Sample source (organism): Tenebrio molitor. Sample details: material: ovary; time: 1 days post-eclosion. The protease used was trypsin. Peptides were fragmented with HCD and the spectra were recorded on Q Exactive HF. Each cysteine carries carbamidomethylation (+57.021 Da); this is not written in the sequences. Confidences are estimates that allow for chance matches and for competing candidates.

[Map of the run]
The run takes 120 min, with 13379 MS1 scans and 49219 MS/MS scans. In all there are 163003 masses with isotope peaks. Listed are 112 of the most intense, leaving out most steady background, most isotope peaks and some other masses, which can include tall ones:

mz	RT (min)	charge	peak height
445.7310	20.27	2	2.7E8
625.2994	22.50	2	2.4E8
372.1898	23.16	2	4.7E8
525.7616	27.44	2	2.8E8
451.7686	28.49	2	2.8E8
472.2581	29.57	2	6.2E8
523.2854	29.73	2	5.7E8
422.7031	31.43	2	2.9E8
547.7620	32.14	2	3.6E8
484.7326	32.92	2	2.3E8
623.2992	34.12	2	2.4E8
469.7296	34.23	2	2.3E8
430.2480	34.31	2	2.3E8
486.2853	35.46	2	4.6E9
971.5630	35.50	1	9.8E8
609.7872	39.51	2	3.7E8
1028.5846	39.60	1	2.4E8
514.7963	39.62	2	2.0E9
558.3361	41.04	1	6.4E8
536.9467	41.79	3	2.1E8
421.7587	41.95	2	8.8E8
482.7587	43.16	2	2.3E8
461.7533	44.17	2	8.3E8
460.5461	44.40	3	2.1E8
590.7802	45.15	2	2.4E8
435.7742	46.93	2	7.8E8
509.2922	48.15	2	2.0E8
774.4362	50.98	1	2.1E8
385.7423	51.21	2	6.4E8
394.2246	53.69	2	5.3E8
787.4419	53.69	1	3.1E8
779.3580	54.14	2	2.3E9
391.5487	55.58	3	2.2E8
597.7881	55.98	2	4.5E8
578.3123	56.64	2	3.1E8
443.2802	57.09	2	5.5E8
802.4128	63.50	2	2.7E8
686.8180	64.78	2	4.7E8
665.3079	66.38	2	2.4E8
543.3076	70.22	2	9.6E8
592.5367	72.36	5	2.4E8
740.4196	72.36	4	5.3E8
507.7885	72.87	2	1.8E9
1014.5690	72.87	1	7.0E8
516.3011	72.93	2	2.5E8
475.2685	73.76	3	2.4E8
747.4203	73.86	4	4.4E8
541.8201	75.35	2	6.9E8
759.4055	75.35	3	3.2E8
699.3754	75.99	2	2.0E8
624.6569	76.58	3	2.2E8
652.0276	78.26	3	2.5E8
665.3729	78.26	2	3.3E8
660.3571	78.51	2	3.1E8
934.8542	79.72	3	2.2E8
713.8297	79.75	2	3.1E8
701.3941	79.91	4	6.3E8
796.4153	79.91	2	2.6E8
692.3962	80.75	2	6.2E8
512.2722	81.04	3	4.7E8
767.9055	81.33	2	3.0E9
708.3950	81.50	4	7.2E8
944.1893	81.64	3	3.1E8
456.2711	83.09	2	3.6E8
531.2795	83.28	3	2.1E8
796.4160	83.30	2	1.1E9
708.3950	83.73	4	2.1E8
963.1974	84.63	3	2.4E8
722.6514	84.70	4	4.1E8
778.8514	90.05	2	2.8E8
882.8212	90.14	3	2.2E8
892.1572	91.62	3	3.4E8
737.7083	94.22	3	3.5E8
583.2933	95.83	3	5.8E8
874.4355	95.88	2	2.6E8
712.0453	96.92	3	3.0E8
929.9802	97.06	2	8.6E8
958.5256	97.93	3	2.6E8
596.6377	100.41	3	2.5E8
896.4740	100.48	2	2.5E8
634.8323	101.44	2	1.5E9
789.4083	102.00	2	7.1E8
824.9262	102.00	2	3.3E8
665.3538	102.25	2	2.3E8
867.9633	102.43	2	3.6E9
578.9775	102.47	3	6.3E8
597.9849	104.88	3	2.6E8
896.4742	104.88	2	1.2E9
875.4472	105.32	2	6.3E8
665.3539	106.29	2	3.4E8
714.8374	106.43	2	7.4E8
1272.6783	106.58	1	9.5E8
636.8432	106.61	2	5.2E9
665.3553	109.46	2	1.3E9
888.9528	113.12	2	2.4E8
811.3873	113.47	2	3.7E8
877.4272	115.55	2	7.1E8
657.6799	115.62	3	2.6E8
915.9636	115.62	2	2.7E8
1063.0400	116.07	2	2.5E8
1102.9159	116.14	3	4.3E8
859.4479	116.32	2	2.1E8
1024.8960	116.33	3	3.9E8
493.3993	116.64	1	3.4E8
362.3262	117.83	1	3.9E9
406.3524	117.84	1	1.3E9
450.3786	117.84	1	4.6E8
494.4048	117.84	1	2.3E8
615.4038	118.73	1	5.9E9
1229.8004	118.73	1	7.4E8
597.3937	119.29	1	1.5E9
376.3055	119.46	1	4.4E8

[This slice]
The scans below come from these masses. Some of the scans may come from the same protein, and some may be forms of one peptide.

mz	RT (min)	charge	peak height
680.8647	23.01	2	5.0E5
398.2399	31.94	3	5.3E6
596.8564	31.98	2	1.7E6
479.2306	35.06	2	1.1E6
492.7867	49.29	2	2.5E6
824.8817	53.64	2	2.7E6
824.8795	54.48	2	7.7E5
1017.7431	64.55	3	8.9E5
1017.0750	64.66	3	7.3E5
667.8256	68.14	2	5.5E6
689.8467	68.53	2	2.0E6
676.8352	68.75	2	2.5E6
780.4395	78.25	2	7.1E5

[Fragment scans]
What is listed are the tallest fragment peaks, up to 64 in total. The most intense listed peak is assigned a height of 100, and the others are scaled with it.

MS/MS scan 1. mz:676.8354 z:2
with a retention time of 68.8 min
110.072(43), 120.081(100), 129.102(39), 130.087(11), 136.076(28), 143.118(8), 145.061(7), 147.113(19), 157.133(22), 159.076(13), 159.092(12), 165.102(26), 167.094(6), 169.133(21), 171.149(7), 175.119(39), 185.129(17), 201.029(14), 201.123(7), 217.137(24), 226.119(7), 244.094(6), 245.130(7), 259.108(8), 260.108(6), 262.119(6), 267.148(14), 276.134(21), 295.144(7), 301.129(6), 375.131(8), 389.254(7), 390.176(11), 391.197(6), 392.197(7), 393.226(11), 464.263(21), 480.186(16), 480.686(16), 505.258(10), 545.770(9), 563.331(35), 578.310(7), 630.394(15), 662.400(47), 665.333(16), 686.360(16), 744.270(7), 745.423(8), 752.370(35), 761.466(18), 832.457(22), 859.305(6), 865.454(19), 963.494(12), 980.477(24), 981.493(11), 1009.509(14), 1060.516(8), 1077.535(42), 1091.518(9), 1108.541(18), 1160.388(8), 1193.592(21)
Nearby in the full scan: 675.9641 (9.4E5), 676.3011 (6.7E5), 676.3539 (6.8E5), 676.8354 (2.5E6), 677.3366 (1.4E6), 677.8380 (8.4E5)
Hits:
* IMQDLSSFQGAR | confident
From: Uncharacterized protein (GEV33_013199, A0A8J6L2V6)
Fragment matches: 120.081 immonium F, 175.119 y1, 217.137 a2, 245.130 b2, 375.131 internal MQD, 545.770 y10-H2O++, 578.310 y5, 665.333 y6, 752.370 y7, 865.454 y8, 980.477 y9, 1091.518 y10-NH3, 1108.541 y10

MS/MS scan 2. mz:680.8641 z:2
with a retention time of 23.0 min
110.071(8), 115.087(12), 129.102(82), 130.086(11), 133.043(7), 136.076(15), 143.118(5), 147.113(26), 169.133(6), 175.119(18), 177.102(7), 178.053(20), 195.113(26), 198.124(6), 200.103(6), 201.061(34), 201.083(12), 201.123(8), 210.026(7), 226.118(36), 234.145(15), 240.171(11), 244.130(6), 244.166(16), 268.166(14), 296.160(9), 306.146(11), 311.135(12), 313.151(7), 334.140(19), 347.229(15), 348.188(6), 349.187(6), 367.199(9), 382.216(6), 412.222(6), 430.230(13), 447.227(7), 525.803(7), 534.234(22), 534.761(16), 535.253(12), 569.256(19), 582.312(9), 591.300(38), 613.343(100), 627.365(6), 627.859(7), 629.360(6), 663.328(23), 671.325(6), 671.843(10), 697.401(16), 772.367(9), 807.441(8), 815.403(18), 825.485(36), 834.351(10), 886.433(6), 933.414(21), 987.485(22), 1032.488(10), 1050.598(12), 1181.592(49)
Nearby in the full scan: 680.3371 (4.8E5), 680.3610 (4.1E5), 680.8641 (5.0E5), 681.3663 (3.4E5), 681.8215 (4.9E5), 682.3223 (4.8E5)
Hits:
* [Gln->pyro-Glu]-QAQPQPVKEQPK | tentative
From: Adipocyte plasma membrane-associated protein (GEV33_012158, A0A8J6H9L1), if the peptide is right
Fragment matches: 129.102 y1-H2O, 130.086 y1-NH3, 147.113 y1, 244.166 y2, 311.135 b3, 525.803 y9++, 629.360 y5, 825.485 y7, 1050.598 y9

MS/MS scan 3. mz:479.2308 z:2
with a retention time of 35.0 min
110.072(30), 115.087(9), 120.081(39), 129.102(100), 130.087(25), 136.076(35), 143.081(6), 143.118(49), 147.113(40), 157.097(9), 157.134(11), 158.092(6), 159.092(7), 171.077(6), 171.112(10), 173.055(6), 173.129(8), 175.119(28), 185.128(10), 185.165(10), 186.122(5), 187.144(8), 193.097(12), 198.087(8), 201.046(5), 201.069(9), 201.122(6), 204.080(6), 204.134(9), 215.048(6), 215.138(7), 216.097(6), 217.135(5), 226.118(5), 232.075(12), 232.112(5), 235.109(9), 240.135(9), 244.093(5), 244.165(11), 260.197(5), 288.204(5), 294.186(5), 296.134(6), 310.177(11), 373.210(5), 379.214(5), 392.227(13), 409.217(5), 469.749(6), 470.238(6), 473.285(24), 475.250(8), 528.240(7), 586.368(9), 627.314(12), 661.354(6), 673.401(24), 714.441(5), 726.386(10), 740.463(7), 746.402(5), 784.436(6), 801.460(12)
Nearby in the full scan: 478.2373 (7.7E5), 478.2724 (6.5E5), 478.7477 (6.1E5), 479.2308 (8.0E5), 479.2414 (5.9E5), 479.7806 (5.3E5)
Hits:
* ACVVSMYK | confident
From: Protein unzipped (GEV33_013812, A0A8J6H6G2)
Fragment matches: 129.102 y1-H2O, 130.087 y1-NH3, 136.076 immonium Y, 147.113 y1, 204.080 a2, 232.075 b2, 310.177 y2, 627.314 y5, 726.386 y6

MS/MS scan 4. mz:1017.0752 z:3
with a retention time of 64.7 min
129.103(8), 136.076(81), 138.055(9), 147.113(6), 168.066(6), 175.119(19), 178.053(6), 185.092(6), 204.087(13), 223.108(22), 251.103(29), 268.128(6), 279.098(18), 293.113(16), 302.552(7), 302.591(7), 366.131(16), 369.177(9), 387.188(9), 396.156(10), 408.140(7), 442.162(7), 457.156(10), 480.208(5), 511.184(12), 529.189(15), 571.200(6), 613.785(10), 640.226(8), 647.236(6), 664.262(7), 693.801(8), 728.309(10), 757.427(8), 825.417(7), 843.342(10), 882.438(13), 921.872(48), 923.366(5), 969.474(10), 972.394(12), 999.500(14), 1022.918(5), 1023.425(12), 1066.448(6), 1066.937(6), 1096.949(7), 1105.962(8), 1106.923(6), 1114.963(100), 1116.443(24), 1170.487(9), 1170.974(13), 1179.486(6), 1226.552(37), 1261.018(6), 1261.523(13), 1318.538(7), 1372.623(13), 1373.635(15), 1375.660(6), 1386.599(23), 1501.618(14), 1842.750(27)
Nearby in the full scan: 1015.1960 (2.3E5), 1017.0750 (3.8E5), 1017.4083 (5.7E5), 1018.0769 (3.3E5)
Hits:
* YSYDYEPSTTPEDDCPCSGGSSGAYKR | confident
From: Uncharacterized protein (GEV33_013199, A0A8J6L2V6)
Fragment matches: 136.076 immonium Y, 175.119 y1, 185.092 internal PS, 223.108 a2, 251.103 b2, 279.098 internal YD, 293.113 internal YE, 366.131 internal SYD, 387.188 internal PSTT, 396.156 b3-H2O, 408.140 internal DYE, 442.162 internal YDY, 457.156 internal PEDD, 511.184 b4-H2O, 529.189 b4, 571.200 internal YDYE, 613.785 y12++, 693.801 y13++, 825.417 y8, 882.438 y9, 921.872 y17++, 969.474 y10, 972.394 y18++, 1022.918 y19++, 1023.425 y19++ 13C, 1066.448 y20++, 1105.962 y21-H2O++, 1114.963 y21++, 1170.487 y22-H2O++, 1170.974 y22-NH3++, 1179.486 y22++, 1226.552 y12, 1261.018 y23++, 1261.523 y23++ 13C, 1318.538 y24++, 1386.599 y13, 1501.618 y14, 1842.750 y17

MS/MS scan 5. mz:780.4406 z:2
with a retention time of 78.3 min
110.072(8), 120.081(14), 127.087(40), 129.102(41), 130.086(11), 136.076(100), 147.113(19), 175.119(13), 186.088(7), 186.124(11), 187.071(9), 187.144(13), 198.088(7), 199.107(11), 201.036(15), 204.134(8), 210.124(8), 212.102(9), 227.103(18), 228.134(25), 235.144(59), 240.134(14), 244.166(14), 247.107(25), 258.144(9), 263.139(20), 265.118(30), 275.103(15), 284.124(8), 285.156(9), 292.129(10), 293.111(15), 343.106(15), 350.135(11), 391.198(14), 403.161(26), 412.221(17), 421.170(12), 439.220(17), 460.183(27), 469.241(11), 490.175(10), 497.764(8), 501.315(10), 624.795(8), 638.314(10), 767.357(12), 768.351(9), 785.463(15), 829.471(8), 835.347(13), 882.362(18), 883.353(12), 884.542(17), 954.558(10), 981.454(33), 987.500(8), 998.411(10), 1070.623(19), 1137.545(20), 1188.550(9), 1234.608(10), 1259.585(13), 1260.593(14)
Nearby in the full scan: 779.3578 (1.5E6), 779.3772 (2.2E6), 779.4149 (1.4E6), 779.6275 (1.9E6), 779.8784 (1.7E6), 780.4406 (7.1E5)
Hits:
* INYVWVSGQLRPK | fairly confident
From: Protein unzipped (GEV33_013812, A0A8J6H6G2)
Fragment matches: 129.102 y1-H2O, 130.086 y1-NH3, 136.076 immonium Y, 147.113 y1, 210.124 b2-H2O, 228.134 b2, 244.166 y2, 391.198 b3, 785.463 y7

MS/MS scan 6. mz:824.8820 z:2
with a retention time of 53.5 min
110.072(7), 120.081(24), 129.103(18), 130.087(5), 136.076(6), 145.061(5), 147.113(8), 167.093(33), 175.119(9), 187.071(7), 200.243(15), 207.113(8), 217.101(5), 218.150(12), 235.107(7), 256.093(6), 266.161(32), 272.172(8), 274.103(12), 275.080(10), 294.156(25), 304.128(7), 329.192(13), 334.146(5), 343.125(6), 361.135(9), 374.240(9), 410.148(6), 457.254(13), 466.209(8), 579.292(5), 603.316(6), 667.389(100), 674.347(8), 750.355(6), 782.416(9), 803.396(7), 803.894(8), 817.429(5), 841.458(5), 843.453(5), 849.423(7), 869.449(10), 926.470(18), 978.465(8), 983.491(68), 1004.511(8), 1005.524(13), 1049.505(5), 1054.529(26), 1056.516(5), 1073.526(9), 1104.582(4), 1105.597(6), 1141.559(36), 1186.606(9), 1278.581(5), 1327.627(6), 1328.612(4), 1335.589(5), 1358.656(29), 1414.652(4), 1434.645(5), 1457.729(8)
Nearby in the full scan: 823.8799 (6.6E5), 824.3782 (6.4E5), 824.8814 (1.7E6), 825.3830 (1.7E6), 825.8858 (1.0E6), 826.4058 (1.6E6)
Hits:
* FSSGESAGGSDPLGAGPR | confident
From: Uncharacterized protein (GEV33_013199, A0A8J6L2V6)
Fragment matches: 120.081 immonium F, 145.061 internal SG, 175.119 y1, 187.071 internal GE, 207.113 a2, 235.107 b2, 256.093 internal SGE-H2O, 272.172 y2, 274.103 internal SGE, 304.128 b3-H2O, 329.192 y3, 361.135 internal SSGE, 457.254 y5, 667.389 y7, 782.416 y8, 869.449 y9, 926.470 y10, 983.491 y11, 1054.529 y12, 1141.559 y13, 1327.627 y15, 1414.652 y16

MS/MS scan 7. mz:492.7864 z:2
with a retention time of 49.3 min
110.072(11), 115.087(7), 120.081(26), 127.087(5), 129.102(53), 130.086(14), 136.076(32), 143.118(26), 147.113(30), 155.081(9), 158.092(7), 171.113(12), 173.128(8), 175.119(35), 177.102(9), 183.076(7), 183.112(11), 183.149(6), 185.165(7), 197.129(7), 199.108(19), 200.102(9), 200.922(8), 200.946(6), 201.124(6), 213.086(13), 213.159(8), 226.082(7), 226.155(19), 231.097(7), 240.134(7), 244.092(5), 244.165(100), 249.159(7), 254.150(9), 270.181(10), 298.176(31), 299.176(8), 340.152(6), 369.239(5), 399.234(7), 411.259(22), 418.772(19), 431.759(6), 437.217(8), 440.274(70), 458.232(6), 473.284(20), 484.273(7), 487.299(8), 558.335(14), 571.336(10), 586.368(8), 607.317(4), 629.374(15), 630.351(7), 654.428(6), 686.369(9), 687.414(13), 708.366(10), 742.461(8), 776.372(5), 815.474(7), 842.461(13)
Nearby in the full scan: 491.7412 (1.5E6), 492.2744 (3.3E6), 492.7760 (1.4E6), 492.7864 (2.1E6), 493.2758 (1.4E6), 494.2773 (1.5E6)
Hits: no peptide assigned

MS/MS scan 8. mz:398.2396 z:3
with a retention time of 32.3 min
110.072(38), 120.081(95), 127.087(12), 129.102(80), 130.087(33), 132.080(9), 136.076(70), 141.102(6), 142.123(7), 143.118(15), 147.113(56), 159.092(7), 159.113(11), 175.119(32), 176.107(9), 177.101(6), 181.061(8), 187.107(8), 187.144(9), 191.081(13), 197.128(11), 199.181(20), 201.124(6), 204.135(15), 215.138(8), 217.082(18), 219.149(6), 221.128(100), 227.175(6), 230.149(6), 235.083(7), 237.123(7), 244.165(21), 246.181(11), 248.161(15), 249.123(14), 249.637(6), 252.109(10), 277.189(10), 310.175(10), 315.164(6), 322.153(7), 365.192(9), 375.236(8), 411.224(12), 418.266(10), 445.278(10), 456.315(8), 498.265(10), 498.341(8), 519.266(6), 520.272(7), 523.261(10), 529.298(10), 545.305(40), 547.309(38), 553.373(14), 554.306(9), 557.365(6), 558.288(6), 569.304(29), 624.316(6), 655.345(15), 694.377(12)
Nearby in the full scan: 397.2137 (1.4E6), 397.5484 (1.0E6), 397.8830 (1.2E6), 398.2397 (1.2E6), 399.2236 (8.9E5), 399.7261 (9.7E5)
Hits:
* LTGNHITPIVK | confident
From: Adipocyte plasma membrane-associated protein (GEV33_012158, A0A8J6H9L1)
Fragment matches: 110.072 immonium H, 129.102 y1-H2O, 130.087 y1-NH3, 147.113 y1, 187.144 a2, 197.128 b2-H2O, 215.138 b2, 244.165 a3, 246.181 y2, 456.315 y4, 523.261 b5, 557.365 y5

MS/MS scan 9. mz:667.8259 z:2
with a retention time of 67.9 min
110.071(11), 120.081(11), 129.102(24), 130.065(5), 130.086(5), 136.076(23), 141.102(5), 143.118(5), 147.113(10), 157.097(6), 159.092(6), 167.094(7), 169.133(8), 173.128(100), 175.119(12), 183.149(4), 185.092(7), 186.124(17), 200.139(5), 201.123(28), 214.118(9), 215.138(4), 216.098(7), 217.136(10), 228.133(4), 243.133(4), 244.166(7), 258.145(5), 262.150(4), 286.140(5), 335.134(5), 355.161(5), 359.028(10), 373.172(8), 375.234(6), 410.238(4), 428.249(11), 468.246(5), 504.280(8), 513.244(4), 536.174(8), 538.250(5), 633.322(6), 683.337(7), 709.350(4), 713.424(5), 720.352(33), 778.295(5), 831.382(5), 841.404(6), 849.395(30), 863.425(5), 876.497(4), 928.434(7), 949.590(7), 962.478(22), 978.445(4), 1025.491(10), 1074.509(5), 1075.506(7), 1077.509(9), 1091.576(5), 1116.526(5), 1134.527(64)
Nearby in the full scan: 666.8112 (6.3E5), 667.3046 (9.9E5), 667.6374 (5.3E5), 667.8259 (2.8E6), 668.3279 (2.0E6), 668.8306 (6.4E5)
Hits:
* SIGDLESEELSR | confident
From: Uncharacterized protein (GEV33_013199, A0A8J6L2V6)
Fragment matches: 173.128 a2, 175.119 y1, 201.123 b2, 215.138 internal LE-CO, 243.133 internal LE, 258.145 b3, 262.150 y2, 286.140 internal IGD, 355.161 b4-H2O, 373.172 b4, 375.234 y3, 468.246 b5-H2O, 504.280 y4, 633.322 y5, 720.352 y6, 849.395 y7, 962.478 y8, 1077.509 y9, 1116.526 y10-H2O, 1134.527 y10

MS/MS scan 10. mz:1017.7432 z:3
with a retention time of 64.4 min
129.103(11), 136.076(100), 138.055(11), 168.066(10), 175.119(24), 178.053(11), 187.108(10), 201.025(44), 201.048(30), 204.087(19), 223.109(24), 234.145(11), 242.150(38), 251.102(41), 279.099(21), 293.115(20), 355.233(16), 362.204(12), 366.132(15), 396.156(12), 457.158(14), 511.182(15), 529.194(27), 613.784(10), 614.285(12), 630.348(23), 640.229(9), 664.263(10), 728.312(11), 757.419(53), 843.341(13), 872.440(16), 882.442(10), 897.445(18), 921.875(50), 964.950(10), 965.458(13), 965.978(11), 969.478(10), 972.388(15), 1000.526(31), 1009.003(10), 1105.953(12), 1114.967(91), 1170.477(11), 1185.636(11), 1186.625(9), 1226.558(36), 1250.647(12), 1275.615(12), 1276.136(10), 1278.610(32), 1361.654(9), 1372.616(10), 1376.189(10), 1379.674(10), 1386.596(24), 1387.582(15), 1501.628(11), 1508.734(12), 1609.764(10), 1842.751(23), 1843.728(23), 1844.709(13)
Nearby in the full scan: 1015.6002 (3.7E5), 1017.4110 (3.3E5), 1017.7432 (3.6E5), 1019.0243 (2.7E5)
Hits:
* YSYDYEPSTTPEDDCPCSGGSSGAYKR picked at isotope +2 | fairly confident
From: Uncharacterized protein (GEV33_013199, A0A8J6L2V6)
Fragment matches: 136.076 immonium Y, 175.119 y1, 223.109 a2, 251.102 b2, 279.099 internal YD, 293.115 internal YE, 366.132 internal SYD, 396.156 b3-H2O, 457.158 internal PEDD, 511.182 b4-H2O, 529.194 b4, 613.784 y12++, 614.285 y12++ 13C, 882.442 y9, 921.875 y17++, 969.478 y10, 972.388 y18++, 1105.953 y21-H2O++, 1114.967 y21++, 1170.477 y22-H2O++, 1226.558 y12, 1386.596 y13, 1501.628 y14, 1842.751 y17

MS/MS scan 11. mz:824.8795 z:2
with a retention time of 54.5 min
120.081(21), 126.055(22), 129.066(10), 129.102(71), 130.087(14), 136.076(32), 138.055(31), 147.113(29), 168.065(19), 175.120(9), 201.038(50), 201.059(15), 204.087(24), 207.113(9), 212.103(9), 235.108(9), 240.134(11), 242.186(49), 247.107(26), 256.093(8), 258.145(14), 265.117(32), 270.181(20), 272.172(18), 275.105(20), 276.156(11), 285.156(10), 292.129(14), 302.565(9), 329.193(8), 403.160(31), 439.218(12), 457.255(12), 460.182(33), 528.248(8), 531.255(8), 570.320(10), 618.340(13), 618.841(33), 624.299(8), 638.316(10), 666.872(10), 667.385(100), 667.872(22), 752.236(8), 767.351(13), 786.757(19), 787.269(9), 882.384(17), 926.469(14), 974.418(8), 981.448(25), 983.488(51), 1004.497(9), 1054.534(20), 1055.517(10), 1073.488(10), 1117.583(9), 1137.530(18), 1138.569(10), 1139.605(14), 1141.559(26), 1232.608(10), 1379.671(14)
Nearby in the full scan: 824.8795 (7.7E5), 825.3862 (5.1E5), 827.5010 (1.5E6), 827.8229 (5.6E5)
The same precursor as scan 6. Recurring here: scan 6's y2, y3, y5, y7, y10, y11, y12 and y13.
Hits:
* FSSGESAGGSDPLGAGPR | confident
From: Uncharacterized protein (GEV33_013199, A0A8J6L2V6)
Fragment matches: 120.081 immonium F, 175.120 y1, 207.113 a2, 235.108 b2, 272.172 y2, 329.193 y3, 457.255 y5, 667.385 y7, 926.469 y10, 983.488 y11, 1054.534 y12, 1141.559 y13

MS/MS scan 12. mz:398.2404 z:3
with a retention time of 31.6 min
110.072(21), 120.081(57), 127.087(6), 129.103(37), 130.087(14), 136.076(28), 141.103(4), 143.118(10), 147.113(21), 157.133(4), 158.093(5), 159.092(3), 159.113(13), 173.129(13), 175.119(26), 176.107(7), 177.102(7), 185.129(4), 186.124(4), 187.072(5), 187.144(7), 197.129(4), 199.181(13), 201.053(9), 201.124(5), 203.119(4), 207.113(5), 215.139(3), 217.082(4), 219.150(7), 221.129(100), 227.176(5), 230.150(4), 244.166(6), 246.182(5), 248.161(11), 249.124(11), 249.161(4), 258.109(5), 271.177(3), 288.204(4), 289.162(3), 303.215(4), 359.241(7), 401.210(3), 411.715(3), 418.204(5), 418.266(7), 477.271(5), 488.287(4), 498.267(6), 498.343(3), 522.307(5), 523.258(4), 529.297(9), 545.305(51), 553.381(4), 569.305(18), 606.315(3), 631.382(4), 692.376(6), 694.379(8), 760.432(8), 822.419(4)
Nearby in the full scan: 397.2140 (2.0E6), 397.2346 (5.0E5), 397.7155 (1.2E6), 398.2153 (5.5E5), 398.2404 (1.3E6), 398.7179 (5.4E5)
Same precursor as scan 8. The peaks in common include scan 8's b2, b5, y1 and y2.
Hits:
* LTGNHITPIVK | fairly confident
From: Adipocyte plasma membrane-associated protein (GEV33_012158, A0A8J6H9L1)
Fragment matches: 110.072 immonium H, 129.103 y1-H2O, 130.087 y1-NH3, 147.113 y1, 187.144 a2, 197.129 b2-H2O, 215.139 b2, 244.166 a3, 246.182 y2, 523.258 b5

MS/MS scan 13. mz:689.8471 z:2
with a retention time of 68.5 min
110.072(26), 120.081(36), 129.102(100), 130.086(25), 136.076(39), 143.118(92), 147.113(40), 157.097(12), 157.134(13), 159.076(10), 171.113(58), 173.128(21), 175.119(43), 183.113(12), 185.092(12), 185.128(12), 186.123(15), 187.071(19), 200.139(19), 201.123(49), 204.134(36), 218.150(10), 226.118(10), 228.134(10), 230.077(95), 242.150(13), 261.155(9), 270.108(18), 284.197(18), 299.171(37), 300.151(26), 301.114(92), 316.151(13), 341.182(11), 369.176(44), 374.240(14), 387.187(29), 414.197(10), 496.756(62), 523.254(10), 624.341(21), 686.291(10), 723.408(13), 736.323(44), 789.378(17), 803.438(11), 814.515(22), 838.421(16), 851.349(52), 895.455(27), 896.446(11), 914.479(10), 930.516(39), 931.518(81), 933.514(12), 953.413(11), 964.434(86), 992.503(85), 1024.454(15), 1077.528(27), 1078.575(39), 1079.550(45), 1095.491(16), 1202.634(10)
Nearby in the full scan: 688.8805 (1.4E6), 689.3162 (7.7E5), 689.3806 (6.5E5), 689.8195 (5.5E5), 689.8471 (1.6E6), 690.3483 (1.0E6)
Hits:
* ADISPGDVSYAVGK | confident
From: Uncharacterized protein (GEV33_013199, A0A8J6L2V6)
Fragment matches: 129.102 y1-H2O, 130.086 y1-NH3, 136.076 immonium Y, 147.113 y1, 159.076 a2, 186.123 y2-H2O, 187.071 b2, 204.134 y2, 228.134 internal AVG, 270.108 internal PGD, 300.151 b3, 316.151 internal DIS, 369.176 b4-H2O, 374.240 y4, 387.187 b4, 496.756 y10++, 523.254 b6-H2O, 624.341 y6, 723.408 y7, 838.421 y8, 895.455 y9, 992.503 y10, 1079.550 y11
Probable co-eluting peptide: DNAILDCQCLR, 2+, precursor 689.32. Ions: 175.119 y1, 230.077 b2, 301.114 b3, 414.197 b4, 736.323 y5, 851.349 y6, 964.434 y7

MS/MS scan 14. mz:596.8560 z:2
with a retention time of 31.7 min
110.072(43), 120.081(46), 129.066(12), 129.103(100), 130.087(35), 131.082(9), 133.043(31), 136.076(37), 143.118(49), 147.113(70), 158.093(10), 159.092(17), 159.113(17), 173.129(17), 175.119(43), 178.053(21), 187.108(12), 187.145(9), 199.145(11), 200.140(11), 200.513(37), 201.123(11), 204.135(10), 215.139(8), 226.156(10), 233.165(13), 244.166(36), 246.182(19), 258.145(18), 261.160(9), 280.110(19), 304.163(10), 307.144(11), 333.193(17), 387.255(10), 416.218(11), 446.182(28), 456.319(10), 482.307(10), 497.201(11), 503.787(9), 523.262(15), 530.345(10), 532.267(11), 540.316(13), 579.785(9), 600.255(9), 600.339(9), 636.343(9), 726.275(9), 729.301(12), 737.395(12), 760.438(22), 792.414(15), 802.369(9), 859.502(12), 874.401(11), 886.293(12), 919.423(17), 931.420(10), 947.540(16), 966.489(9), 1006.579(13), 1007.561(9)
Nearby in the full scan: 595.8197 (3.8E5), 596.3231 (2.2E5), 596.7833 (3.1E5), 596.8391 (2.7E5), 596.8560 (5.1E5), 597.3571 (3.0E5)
The same neutral mass as scan 8, at another charge. Recurring here: that scan's b2, b5, y1, y2 and y4.
Hits:
* LTGNHITPIVK | confident
From: Adipocyte plasma membrane-associated protein (GEV33_012158, A0A8J6H9L1)
Fragment matches: 110.072 immonium H, 129.103 y1-H2O, 130.087 y1-NH3, 147.113 y1, 187.145 a2, 215.139 b2, 244.166 a3, 246.182 y2, 456.319 y4, 523.262 b5, 540.316 y10++, 636.343 b6, 737.395 b7, 947.540 b9

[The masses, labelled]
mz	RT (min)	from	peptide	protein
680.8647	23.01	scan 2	[Gln->pyro-Glu]-QAQPQPVKEQPK (uncertain)	Adipocyte plasma membrane-associated protein (A0A8J6H9L1), if the peptide is right
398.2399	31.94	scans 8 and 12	LTGNHITPIVK	Adipocyte plasma membrane-associated protein (A0A8J6H9L1)
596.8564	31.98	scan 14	LTGNHITPIVK	Adipocyte plasma membrane-associated protein (A0A8J6H9L1)
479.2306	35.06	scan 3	ACVVSMYK	Protein unzipped (A0A8J6H6G2)
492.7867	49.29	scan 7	unassigned	-
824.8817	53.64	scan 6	FSSGESAGGSDPLGAGPR	Uncharacterized protein (A0A8J6L2V6)
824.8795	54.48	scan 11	FSSGESAGGSDPLGAGPR	Uncharacterized protein (A0A8J6L2V6)
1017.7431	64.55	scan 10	YSYDYEPSTTPEDDCPCSGGSSGAYKR picked at isotope +2	Uncharacterized protein (A0A8J6L2V6)
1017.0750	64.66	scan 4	YSYDYEPSTTPEDDCPCSGGSSGAYKR	Uncharacterized protein (A0A8J6L2V6)
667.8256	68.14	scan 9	SIGDLESEELSR	Uncharacterized protein (A0A8J6L2V6)
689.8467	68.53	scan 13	ADISPGDVSYAVGK	Uncharacterized protein (A0A8J6L2V6)
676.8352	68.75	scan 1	IMQDLSSFQGAR	Uncharacterized protein (A0A8J6L2V6)
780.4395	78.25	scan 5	INYVWVSGQLRPK	Protein unzipped (A0A8J6H6G2)

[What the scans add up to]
- Scans 1, 4, 6, 9, 10, 11 and 13: 5 peptides of Uncharacterized protein (GEV33_013199, A0A8J6L2V6). These scans cover residues 42-55, 143-187 and 194-217 of its 1098 residues.
- Scans 3 and 5: 2 peptides of Protein unzipped (GEV33_013812, A0A8J6H6G2). These scans cover residues 188-200 and 203-210 of its 895 residues.